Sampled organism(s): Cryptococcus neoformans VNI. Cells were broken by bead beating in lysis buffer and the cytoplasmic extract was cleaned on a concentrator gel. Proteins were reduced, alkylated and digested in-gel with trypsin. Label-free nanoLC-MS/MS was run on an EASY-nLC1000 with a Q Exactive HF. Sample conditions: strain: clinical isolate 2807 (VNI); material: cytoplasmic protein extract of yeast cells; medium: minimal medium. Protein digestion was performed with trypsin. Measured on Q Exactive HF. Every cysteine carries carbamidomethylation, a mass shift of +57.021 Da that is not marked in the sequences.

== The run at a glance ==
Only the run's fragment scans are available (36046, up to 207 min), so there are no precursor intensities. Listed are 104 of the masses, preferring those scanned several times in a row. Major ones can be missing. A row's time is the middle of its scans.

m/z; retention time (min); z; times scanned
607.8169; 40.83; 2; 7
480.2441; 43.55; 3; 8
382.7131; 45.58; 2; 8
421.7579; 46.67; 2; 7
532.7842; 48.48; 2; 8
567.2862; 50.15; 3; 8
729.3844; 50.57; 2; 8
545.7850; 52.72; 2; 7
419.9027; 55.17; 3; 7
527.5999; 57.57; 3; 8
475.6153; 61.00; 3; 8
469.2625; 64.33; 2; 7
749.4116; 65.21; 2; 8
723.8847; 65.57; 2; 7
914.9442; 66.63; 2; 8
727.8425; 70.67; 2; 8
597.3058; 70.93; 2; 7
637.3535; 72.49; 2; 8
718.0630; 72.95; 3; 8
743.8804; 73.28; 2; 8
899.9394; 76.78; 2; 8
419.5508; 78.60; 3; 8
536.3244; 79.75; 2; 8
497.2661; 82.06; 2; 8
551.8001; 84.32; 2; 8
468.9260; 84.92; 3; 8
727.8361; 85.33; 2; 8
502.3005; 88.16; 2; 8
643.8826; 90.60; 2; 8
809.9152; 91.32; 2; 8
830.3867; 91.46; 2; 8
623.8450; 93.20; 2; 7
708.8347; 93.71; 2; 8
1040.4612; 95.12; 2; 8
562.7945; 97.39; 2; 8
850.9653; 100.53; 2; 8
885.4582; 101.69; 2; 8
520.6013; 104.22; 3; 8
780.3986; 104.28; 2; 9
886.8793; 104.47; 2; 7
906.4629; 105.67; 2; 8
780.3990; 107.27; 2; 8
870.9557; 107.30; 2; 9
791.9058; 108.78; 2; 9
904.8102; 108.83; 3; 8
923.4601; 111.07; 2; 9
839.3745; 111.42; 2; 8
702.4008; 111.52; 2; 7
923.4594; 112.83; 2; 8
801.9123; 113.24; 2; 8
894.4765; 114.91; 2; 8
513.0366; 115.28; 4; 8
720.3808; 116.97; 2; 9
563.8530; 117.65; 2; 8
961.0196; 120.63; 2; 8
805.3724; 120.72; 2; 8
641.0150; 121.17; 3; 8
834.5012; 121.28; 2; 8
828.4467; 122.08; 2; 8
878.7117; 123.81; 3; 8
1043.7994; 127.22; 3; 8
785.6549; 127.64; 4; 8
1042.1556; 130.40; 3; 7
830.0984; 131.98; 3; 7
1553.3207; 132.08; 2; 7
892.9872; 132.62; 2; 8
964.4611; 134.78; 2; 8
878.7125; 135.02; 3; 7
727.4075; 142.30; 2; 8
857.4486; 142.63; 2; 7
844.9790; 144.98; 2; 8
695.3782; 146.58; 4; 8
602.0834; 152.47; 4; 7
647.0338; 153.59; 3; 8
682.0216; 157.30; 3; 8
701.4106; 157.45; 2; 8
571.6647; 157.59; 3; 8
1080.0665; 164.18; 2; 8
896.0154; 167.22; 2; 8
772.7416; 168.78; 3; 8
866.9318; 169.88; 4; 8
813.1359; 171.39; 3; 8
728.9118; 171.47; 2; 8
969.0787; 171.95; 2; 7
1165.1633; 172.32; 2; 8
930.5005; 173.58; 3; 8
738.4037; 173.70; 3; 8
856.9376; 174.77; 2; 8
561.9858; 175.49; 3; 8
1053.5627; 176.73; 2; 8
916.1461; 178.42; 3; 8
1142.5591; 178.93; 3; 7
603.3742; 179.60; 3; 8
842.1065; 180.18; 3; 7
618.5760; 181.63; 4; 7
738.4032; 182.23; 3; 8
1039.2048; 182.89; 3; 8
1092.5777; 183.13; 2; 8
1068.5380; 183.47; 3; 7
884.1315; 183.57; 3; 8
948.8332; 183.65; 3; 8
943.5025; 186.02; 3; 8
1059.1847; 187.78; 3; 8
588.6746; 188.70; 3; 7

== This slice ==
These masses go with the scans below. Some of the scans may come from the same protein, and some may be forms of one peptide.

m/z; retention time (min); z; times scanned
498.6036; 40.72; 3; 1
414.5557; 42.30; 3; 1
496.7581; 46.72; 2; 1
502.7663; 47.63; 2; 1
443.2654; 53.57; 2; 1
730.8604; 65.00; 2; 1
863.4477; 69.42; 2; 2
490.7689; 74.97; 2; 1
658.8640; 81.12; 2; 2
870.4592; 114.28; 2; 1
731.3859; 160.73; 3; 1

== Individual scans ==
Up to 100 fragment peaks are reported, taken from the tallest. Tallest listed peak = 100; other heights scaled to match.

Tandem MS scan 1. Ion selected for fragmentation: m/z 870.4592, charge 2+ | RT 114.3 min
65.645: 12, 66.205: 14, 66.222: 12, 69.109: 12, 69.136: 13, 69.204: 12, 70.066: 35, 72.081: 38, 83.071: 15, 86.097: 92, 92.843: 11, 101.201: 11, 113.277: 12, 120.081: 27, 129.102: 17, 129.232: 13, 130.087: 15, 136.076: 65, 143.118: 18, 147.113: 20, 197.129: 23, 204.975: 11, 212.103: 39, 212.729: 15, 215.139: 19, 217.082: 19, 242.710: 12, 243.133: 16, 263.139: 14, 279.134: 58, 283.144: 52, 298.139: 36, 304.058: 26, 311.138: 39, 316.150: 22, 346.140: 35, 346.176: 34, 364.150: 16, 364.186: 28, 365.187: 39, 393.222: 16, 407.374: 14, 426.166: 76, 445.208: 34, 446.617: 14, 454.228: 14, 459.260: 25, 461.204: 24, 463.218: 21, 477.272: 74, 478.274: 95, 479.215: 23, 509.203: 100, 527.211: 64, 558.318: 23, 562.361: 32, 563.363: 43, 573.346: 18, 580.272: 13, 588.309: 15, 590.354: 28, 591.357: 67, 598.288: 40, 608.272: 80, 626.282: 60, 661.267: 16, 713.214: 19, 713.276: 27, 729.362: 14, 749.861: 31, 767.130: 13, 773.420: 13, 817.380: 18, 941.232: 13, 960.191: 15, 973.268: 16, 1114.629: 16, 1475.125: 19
Peptide matches:
#1 YFDTVPVANSLCILK - 0.90
Explained peaks:
- 70.07: immonium P
- 72.08: immonium V
- 86.10: immonium L/I
- 120.08: immonium F
- 129.10: y1-H2O
- 130.09: y1-NH3
- 136.08: immonium Y
- 147.11: y1
- 283.14: a2
- 298.14: DTV-H2O internal
- 311.14: b2
- 316.15: DTV internal
- 346.14: FDT-H2O internal
- 364.15: FDT internal
- 426.17: b3
- 463.22: FDTV internal
- 509.20: b4-H2O
- 527.21: b4
- 598.29: a5
- 608.27: b5-H2O
- 626.28: b5
- 1114.63: y10

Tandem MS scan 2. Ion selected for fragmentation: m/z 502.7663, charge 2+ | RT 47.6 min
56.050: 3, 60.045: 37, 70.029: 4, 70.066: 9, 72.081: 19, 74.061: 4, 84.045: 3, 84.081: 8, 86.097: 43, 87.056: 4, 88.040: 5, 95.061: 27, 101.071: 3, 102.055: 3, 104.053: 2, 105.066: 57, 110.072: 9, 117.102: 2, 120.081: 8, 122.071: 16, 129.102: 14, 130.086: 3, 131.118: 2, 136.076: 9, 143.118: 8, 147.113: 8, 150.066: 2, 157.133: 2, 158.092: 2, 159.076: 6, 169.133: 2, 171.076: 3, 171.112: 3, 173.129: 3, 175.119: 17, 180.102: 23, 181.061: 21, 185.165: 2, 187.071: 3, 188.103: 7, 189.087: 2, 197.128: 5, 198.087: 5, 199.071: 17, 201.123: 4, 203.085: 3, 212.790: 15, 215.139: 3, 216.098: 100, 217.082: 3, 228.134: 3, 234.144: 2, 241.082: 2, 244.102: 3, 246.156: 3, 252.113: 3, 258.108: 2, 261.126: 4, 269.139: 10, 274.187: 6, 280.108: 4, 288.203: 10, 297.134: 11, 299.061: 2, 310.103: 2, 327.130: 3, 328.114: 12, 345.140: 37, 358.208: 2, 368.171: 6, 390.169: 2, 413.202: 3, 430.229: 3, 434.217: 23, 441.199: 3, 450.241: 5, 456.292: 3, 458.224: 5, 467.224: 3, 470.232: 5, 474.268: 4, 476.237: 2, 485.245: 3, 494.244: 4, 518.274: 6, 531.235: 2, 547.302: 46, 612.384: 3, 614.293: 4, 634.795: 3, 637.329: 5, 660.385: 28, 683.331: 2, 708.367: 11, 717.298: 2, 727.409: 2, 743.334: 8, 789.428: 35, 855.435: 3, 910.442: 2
Peptide matches:
#1 SQEILCVR - 0.90
Explained peaks:
- 60.05: a1
- 72.08: immonium V
- 84.05: immonium E-H2O
- 86.10: immonium L/I
- 101.07: immonium Q
- 102.06: immonium E
- 158.09: y1-NH3
- 175.12: y1
- 188.10: a2
- 198.09: b2-H2O
- 199.07: b2-NH3
- 216.10: b2
- 258.11: QE internal
- 274.19: y2
- 327.13: b3-H2O
- 328.11: b3-NH3
- 345.14: b3
- 430.23: a4
- 434.22: y3
- 441.20: b4-NH3
- 450.24: y7-H2O(2+)
- 458.22: b4
- 547.30: y4
- 660.39: y5
- 789.43: y6

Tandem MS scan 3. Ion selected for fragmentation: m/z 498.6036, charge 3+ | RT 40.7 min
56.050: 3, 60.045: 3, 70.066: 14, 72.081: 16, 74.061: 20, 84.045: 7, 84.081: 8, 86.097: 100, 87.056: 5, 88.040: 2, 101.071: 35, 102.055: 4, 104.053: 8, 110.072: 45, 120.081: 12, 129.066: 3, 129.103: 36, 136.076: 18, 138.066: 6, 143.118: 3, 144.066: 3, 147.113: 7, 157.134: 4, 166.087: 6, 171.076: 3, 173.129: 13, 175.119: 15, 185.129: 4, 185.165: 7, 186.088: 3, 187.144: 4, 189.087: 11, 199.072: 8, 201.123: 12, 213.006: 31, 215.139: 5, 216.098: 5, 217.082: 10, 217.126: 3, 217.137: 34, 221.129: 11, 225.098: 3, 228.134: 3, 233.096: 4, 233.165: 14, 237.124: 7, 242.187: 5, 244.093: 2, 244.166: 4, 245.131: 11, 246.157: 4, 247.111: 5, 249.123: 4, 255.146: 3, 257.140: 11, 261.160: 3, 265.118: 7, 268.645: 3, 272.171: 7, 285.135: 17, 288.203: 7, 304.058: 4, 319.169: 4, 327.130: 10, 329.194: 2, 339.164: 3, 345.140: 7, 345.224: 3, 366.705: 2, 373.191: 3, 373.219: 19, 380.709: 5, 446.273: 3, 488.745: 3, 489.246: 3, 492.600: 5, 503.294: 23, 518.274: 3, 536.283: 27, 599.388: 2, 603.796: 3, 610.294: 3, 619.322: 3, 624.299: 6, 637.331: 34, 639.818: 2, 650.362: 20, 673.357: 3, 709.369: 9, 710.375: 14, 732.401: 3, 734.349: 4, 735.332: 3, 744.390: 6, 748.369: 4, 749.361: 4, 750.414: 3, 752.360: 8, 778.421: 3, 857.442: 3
Peptide matches:
#1 LKQDSTALTYTPR - 0.99
Explained peaks:
- 60.05: immonium S
- 70.07: immonium P
- 74.06: immonium T
- 84.05: immonium Q-NH3
- 84.08: immonium K-NH3
- 86.10: immonium L/I
- 88.04: immonium D
- 101.07: immonium Q
- 136.08: immonium Y
- 175.12: y1
- 242.19: b2
- 255.15: y2-NH3
- 268.65: y4(2+)
- 272.17: y2
- 319.17: y5(2+)
- 366.71: y6-H2O(2+)
- 373.22: y3
- 492.60: p-H2O(3+)
- 518.27: y4-H2O
- 536.28: y4
- 619.32: y5-H2O
- 637.33: y5
- 673.36: b6
- 732.40: y6-H2O
- 744.39: b7
- 750.41: y6

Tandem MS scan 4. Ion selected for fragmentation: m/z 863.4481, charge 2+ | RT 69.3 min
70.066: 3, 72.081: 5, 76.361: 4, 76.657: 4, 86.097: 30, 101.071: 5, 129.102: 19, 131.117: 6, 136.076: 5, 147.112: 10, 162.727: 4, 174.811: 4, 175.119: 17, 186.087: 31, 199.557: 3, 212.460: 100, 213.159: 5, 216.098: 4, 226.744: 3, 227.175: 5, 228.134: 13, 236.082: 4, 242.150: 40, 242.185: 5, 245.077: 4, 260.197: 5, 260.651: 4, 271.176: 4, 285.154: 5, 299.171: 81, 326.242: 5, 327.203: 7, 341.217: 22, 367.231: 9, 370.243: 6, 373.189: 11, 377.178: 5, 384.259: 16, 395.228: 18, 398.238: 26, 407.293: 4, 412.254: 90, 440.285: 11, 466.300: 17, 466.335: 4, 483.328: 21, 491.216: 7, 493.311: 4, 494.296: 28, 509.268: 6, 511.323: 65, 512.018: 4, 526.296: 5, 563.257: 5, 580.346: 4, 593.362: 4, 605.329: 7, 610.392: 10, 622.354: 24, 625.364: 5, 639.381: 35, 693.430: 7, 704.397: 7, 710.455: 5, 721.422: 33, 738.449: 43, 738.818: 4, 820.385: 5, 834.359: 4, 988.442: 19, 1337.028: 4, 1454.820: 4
Peptide matches:
#1 ANLLVQVPGGQSANSDR - 0.99
Explained peaks:
- 70.07: immonium P
- 72.08: immonium V
- 86.10: immonium L/I
- 101.07: immonium Q
- 175.12: y1
- 186.09: b2
- 213.16: LV internal
- 216.10: QS internal
- 227.18: LL internal
- 228.13: NL internal
- 271.18: a3
- 299.17: b3
- 326.24: LLV internal
- 327.20: VQV internal
- 341.22: NLL internal
- 377.18: y3
- 384.26: a4
- 395.23: b4-NH3
- 412.25: b4
- 440.29: NLLV internal
- 483.33: a5
- 491.22: y4
- 493.31: b5-H2O
- 494.30: b5-NH3
- 511.32: b5
- 622.35: b6-NH3
- 639.38: b6
- 710.46: a7
- 721.42: b7-NH3
- 738.45: b7
- 988.44: y10

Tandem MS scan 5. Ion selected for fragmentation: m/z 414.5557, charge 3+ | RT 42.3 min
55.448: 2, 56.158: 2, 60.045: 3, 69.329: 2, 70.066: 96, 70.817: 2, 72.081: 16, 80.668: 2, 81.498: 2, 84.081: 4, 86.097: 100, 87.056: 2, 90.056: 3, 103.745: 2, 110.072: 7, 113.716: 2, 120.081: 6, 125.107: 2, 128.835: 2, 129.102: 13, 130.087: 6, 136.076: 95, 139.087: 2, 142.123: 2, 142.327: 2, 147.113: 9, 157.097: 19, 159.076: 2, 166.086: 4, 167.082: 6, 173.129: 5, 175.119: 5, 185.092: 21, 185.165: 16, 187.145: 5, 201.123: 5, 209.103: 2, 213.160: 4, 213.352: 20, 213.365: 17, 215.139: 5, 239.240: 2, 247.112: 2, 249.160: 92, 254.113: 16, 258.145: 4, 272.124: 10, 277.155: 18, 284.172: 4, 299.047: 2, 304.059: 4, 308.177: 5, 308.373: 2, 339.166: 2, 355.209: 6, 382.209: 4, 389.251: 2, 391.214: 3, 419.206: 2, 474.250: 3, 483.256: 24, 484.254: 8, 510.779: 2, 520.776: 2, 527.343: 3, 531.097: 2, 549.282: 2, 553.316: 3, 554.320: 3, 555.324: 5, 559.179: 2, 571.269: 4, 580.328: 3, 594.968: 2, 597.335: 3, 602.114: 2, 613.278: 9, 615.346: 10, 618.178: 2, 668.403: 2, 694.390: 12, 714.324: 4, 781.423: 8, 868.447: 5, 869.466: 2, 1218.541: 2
Peptide matches:
#1 LYPSSPLEAHK - 0.99
Explained peaks:
- 60.05: immonium S
- 70.07: immonium P
- 84.08: immonium K-NH3
- 86.10: immonium L/I
- 110.07: immonium H
- 129.10: y1-H2O
- 130.09: y1-NH3
- 136.08: immonium Y
- 147.11: y1
- 157.10: PS-CO internal
- 167.08: PS-H2O internal
- 185.09: PS internal
- 209.10: AH internal
- 249.16: a2
- 254.11: PSS-H2O internal
- 272.12: PSS internal
- 277.16: b2
- 284.17: y2
- 355.21: y3
- 382.21: y7-H2O(2+)
- 391.21: y7(2+)
- 474.25: y9-H2O(2+)
- 483.26: y9(2+)
- 484.25: y4
- 597.34: y5
- 694.39: y6
- 781.42: y7
- 868.45: y8

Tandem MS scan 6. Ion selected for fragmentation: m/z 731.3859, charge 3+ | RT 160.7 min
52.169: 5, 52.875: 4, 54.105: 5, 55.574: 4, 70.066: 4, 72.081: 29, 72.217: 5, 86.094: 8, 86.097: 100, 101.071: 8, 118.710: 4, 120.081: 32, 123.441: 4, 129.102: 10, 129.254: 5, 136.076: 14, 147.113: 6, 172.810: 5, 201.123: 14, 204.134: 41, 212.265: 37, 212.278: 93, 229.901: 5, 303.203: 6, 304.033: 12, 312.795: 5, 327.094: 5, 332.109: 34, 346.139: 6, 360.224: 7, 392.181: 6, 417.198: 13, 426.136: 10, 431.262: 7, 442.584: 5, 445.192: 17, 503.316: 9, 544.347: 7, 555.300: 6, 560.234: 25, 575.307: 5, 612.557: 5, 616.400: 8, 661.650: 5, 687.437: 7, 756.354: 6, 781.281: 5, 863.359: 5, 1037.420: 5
Peptide matches:
#1 TDDIPLCLAGFQGFLLAGVGK - 0.90
Explained peaks:
- 70.07: immonium P
- 72.08: immonium V
- 86.10: immonium L/I
- 101.07: immonium Q
- 120.08: immonium F
- 129.10: y1-H2O
- 147.11: y1
- 204.13: y2
- 303.20: y3
- 332.11: b3
- 360.22: y4
- 417.20: a4
- 431.26: y5
- 445.19: b4
- 544.35: y6
- 555.30: PLCLA internal

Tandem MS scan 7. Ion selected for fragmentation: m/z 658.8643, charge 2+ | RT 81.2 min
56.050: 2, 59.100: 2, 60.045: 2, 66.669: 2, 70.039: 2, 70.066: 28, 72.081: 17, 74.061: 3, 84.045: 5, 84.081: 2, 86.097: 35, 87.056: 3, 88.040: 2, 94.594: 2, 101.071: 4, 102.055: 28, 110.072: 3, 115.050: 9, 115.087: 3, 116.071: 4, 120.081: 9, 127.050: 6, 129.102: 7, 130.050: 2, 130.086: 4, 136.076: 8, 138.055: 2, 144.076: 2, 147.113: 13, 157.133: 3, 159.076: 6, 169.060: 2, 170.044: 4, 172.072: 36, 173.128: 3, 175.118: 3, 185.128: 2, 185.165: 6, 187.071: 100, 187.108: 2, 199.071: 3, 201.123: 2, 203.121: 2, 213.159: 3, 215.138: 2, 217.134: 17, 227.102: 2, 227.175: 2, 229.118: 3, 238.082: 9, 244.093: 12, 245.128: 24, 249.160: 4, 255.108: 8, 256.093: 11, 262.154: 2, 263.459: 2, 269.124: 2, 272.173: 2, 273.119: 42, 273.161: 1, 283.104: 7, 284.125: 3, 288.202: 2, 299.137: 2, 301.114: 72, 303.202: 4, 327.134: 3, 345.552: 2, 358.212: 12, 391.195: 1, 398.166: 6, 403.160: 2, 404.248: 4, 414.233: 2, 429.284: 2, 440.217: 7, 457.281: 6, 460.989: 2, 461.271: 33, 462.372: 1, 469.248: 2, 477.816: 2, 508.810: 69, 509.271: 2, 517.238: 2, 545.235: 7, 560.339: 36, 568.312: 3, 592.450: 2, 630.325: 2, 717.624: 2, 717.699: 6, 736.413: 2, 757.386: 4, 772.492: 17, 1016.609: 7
Peptide matches:
#1 GGGEPFLVVGTGVK - 0.99
Explained peaks:
- 70.07: immonium P
- 72.08: immonium V
- 74.06: immonium T
- 84.05: immonium E-H2O
- 84.08: immonium K-NH3
- 86.10: immonium L/I
- 87.06: a2
- 102.06: immonium E
- 115.05: b2
- 120.08: immonium F
- 129.10: y1-H2O
- 130.09: y1-NH3
- 144.08: a3
- 147.11: y1
- 159.08: GT internal
- 169.06: GE-H2O internal
- 172.07: b3
- 185.17: LV-CO internal
- 187.07: GE internal
- 213.16: LV internal
- 217.13: PF-CO internal
- 227.10: EP internal
- 244.09: GGE internal
- 245.13: PF internal
- 273.12: a4
- 283.10: b4-H2O
- 284.13: GEP internal
- 301.11: b4
- 303.20: y3
- 358.21: PFL internal
- 398.17: b5
- 404.25: y4
- 457.28: PFLV internal
- 461.27: y5
- 508.81: y10(2+)
- 517.24: a6
- 545.24: b6
- 560.34: y6
- 757.39: b8
- 772.49: y8
- 1016.61: y10

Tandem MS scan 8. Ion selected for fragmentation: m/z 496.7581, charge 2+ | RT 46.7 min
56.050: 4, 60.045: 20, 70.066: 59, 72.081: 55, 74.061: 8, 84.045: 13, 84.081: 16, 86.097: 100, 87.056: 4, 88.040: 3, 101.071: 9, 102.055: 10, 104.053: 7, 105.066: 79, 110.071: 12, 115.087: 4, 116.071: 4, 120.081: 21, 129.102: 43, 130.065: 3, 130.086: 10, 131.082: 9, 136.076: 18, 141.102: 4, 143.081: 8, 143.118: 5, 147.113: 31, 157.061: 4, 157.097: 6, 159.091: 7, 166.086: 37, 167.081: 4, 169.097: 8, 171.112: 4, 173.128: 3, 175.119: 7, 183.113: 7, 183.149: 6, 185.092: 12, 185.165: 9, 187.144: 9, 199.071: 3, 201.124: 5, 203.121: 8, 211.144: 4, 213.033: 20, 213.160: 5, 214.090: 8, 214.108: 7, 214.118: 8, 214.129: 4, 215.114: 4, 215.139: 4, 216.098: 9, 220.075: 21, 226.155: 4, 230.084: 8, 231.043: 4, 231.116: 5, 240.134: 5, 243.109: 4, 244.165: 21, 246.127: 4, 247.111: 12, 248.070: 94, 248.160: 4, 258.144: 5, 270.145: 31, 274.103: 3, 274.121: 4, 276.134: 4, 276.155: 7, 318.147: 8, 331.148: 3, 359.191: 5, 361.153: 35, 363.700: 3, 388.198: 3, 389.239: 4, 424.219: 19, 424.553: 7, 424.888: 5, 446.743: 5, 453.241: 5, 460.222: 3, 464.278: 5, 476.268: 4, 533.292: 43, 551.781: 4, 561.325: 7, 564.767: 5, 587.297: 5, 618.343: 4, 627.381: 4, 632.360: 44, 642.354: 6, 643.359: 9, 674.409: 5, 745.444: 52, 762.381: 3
Peptide matches:
#1 SCLVGSLEK - 0.99
Explained peaks:
- 60.05: a1
- 72.08: immonium V
- 84.05: immonium E-H2O
- 84.08: immonium K-NH3
- 86.10: immonium L/I
- 102.06: immonium E
- 129.10: y1-H2O
- 130.09: y1-NH3
- 147.11: y1
- 157.10: VG internal
- 173.13: SL-CO internal
- 183.11: SL-H2O internal
- 185.17: LV-CO internal
- 201.12: SL internal
- 213.16: LV internal
- 220.08: a2
- 246.13: CL-CO internal
- 248.07: b2
- 258.14: y2-H2O
- 274.12: CL internal
- 276.16: y2
- 361.15: b3
- 389.24: y3
- 453.24: y8(2+)
- 460.22: b4
- 476.27: y4
- 533.29: y5
- 632.36: y6
- 745.44: y7

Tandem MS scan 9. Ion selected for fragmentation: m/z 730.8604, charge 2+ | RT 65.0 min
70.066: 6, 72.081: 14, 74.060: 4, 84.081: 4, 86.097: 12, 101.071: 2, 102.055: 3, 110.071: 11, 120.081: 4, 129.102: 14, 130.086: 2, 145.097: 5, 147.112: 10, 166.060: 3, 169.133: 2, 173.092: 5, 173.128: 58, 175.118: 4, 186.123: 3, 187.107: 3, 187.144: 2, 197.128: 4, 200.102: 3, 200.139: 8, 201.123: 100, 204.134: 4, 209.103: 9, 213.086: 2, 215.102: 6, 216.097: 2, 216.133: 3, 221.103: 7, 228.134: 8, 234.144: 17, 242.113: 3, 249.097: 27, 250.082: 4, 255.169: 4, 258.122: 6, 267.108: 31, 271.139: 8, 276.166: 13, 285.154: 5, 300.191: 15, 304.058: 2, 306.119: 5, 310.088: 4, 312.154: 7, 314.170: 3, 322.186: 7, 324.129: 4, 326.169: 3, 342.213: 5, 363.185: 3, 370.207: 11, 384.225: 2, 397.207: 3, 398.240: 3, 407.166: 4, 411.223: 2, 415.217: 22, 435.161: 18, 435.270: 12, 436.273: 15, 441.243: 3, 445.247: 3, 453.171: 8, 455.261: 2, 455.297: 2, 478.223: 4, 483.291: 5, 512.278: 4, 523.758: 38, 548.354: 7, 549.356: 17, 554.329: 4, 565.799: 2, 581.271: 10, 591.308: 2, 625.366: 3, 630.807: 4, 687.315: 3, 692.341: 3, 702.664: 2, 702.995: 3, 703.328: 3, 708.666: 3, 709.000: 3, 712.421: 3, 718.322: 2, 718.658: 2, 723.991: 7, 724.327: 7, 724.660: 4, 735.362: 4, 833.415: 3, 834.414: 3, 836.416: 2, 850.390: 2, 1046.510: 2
Peptide matches:
#1 TVVDPVDGSLSDTR - 0.90
Explained peaks:
- 70.07: immonium P
- 72.08: immonium V
- 74.06: a1
- 86.10: immonium L/I
- 169.13: PV-CO internal
- 173.13: a2
- 175.12: y1
- 187.11: VD-CO internal
- 197.13: PV internal
- 201.12: b2
- 213.09: DP internal
- 215.10: VD internal
- 276.17: y2
- 300.19: b3
- 312.15: VDP internal
- 314.17: VVD internal
- 397.21: b4-H2O
- 411.22: VVDP internal
- 415.22: b4
- 478.22: y4
- 523.76: y10(2+)
- 581.27: y11(2+)
- 591.31: y5
- 630.81: y12(2+)
- 735.36: y7
- 850.39: y8
- 1046.51: y10
Likely also present: AGAAVIAAPTAPYER/2 at m/z 729.39, with b3 200.10, b4 271.14, b5 370.21, b6 483.29, b7 554.33, b8 625.37, y7 833.42

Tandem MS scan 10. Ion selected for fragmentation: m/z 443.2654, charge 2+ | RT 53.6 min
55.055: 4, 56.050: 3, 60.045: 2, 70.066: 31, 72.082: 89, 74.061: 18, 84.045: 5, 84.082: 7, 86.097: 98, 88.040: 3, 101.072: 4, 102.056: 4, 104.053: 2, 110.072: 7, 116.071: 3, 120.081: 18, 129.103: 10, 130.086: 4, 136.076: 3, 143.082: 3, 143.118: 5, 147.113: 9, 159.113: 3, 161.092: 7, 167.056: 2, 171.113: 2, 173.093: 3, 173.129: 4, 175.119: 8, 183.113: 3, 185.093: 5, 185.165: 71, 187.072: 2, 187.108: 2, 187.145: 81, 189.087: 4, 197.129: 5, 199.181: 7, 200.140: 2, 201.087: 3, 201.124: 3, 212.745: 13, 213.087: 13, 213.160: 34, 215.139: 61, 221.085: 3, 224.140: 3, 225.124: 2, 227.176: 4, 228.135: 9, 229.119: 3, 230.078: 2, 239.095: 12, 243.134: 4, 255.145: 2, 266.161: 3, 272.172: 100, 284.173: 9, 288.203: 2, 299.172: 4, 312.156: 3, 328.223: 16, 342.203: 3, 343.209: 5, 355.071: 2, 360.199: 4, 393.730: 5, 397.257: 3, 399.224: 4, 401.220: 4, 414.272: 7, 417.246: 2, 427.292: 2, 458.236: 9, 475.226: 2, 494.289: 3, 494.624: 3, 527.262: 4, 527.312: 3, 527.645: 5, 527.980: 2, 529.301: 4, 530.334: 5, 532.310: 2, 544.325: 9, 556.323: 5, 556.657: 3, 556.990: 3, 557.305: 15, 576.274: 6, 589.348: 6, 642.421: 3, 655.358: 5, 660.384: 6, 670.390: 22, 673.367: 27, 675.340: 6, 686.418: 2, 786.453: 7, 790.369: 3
Peptide matches:
#1 VLEFLHK - 0.99
Explained peaks:
- 72.08: immonium V
- 84.05: immonium E-H2O
- 84.08: immonium K-NH3
- 86.10: immonium L/I
- 102.06: immonium E
- 110.07: immonium H
- 120.08: immonium F
- 129.10: y1-H2O
- 130.09: y1-NH3
- 147.11: y1
- 185.17: a2
- 213.16: b2
- 266.16: y2-H2O
- 284.17: y2
- 342.20: b3
- 393.73: y6(2+)
- 397.26: y3
- 527.26: EFLH internal
- 544.33: y4
- 655.36: y5-H2O
- 673.37: y5
- 786.45: y6
Likely also present: TLLVADPR/2 at m/z 442.76, with y1 175.12, b2 215.14, y2 272.17, b3 328.22, b4 427.29, y4 458.24, y5 557.31, y6 670.39

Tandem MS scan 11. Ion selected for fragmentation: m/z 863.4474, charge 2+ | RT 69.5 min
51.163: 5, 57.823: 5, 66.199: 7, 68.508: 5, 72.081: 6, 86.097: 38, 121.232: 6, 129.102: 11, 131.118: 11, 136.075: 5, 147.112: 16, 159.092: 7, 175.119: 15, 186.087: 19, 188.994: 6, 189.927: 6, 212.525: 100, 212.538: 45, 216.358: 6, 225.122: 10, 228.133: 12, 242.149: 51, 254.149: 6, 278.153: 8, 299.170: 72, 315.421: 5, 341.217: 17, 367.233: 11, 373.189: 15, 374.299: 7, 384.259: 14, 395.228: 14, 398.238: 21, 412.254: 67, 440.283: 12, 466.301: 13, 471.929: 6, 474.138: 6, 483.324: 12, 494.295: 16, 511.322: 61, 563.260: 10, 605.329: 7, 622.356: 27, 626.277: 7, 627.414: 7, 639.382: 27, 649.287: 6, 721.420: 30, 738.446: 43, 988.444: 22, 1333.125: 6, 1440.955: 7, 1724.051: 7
Same precursor as scan 4 and at about the same time. Recurring here: that scan's b2, b3, b4, b5, b6, b7, y1 and y10.
Peptide matches:
#1 ANLLVQVPGGQSANSDR - 0.99
Explained peaks:
- 72.08: immonium V
- 86.10: immonium L/I
- 175.12: y1
- 186.09: b2
- 228.13: NL internal
- 254.15: VPG internal
- 299.17: b3
- 341.22: NLL internal
- 384.26: a4
- 395.23: b4-NH3
- 412.25: b4
- 440.28: NLLV internal
- 483.32: a5
- 494.30: b5-NH3
- 511.32: b5
- 622.36: b6-NH3
- 639.38: b6
- 649.29: y6
- 721.42: b7-NH3
- 738.45: b7
- 988.44: y10

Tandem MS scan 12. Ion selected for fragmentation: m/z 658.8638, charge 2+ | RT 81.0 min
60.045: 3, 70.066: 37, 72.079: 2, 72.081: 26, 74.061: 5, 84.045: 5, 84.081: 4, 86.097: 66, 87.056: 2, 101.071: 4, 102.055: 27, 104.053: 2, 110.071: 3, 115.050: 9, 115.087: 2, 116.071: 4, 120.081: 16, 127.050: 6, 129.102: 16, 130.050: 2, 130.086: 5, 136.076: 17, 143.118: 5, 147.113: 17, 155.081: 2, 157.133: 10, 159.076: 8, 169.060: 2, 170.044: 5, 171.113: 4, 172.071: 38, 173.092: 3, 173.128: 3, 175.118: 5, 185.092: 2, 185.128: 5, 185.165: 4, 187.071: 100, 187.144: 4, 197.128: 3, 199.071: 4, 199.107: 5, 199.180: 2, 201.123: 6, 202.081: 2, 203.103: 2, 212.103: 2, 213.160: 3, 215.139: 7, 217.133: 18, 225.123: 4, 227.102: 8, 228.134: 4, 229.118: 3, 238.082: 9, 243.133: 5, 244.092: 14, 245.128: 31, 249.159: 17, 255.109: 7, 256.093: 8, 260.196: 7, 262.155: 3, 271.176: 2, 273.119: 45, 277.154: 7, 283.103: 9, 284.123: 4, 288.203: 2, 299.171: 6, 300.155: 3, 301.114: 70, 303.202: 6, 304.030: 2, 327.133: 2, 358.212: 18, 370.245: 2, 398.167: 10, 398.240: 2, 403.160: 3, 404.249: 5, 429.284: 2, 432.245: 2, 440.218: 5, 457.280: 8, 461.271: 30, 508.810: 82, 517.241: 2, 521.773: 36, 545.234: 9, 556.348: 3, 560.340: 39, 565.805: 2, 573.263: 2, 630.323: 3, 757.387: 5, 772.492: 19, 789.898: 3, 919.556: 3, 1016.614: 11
The same precursor as scan 7 and at about the same time. Shared peaks include that scan's y1, y3, y4, y5, y6, y8, y10 and y10(2+).
Peptide matches:
#1 GGGEPFLVVGTGVK - 0.99
Explained peaks:
- 70.07: immonium P
- 72.08: immonium V
- 74.06: immonium T
- 84.05: immonium E-H2O
- 84.08: immonium K-NH3
- 86.10: immonium L/I
- 87.06: a2
- 102.06: immonium E
- 115.05: b2
- 120.08: immonium F
- 129.10: y1-H2O
- 130.09: y1-NH3
- 147.11: y1
- 159.08: GT internal
- 169.06: GE-H2O internal
- 172.07: b3
- 185.17: LV-CO internal
- 187.07: GE internal
- 199.11: EP-CO internal
- 213.16: LV internal
- 217.13: PF-CO internal
- 227.10: EP internal
- 244.09: GGE internal
- 245.13: PF internal
- 273.12: a4
- 283.10: b4-H2O
- 284.12: GEP internal
- 301.11: b4
- 303.20: y3
- 358.21: PFL internal
- 398.17: b5
- 404.25: y4
- 457.28: PFLV internal
- 461.27: y5
- 508.81: y10(2+)
- 517.24: a6
- 545.23: b6
- 556.35: PFLVV internal
- 560.34: y6
- 757.39: b8
- 772.49: y8
- 919.56: y9
- 1016.61: y10

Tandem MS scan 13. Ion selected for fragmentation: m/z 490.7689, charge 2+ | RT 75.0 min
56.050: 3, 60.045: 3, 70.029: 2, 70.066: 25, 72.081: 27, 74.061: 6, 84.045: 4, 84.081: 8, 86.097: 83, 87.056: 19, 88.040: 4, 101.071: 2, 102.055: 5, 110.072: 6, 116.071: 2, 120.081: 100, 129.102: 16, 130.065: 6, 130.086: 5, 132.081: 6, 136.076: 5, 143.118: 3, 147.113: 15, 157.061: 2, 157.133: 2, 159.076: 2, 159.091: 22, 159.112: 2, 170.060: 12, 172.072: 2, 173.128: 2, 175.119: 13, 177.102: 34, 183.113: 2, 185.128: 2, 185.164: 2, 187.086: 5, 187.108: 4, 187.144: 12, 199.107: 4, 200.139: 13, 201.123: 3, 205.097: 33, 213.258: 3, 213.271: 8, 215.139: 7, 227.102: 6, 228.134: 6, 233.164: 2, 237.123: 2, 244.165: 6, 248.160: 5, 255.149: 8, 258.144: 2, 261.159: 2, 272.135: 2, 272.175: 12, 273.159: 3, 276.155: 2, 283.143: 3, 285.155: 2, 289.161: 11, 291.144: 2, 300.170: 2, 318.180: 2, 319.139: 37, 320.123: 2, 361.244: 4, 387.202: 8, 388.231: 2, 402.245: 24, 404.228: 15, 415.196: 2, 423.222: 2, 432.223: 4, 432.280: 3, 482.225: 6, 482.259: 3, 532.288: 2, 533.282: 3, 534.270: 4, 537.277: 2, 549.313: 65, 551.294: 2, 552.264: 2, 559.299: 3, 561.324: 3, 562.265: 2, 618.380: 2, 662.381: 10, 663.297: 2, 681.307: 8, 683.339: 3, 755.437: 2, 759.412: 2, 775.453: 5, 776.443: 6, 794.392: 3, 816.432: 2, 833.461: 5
Peptide matches:
#1 FGNIFINR - 0.99
Explained peaks:
- 86.10: immonium L/I
- 87.06: immonium N
- 120.08: immonium F
- 172.07: GN internal
- 175.12: y1
- 177.10: a2
- 187.09: b2-H2O
- 200.14: NI-CO internal
- 205.10: b2
- 228.13: NI internal
- 233.16: IF-CO internal
- 261.16: IF internal
- 272.14: y2-NH3
- 285.16: GNI internal
- 289.16: y2
- 291.14: a3
- 319.14: b3
- 402.25: y3
- 404.23: a4
- 415.20: b4-NH3
- 432.22: b4
- 482.26: p-NH3(2+)
- 532.29: y4-NH3
- 549.31: y4
- 562.27: b5-NH3
- 759.41: y6-NH3
- 776.44: y6
- 816.43: y7-NH3
- 833.46: y7

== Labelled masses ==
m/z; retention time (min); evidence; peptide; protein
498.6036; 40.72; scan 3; LKQDSTALTYTPR; Pre-mRNA-splicing factor RSE1 (J9VGV9)
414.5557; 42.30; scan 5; LYPSSPLEAHK; Pre-mRNA-splicing factor RSE1 (J9VGV9)
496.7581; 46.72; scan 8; SCLVGSLEK; Pre-mRNA-splicing factor RSE1 (J9VGV9)
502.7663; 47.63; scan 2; SQEILCVR; Pre-mRNA-splicing factor RSE1 (J9VGV9)
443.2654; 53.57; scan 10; VLEFLHK; Pre-mRNA-splicing factor RSE1 (J9VGV9)
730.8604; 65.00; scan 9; TVVDPVDGSLSDTR; Pre-mRNA-splicing factor RSE1 (J9VGV9)
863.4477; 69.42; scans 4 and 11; ANLLVQVPGGQSANSDR; Pre-mRNA-splicing factor RSE1 (J9VGV9)
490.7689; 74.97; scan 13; FGNIFINR; Pre-mRNA-splicing factor RSE1 (J9VGV9)
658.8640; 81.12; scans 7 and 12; GGGEPFLVVGTGVK; Pre-mRNA-splicing factor RSE1 (J9VGV9)
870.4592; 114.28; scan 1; YFDTVPVANSLCILK; Pre-mRNA-splicing factor RSE1 (J9VGV9)
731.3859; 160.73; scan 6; TDDIPLCLAGFQGFLLAGVGK; Pre-mRNA-splicing factor RSE1 (J9VGV9)

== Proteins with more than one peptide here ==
- Scans 1, 2, 3, 4, 5, 6, 7, 8, 9, 10, 11, 12 and 13: 11 peptides of Pre-mRNA-splicing factor RSE1 (CNAG_00464, J9VGV9). These scans cover residues 27-34, 131-139, 154-164, 234-250, 340-354, 690-703, 787-799, 898-911, 935-941, 944-964 and 1050-1057 of its 1217 residues.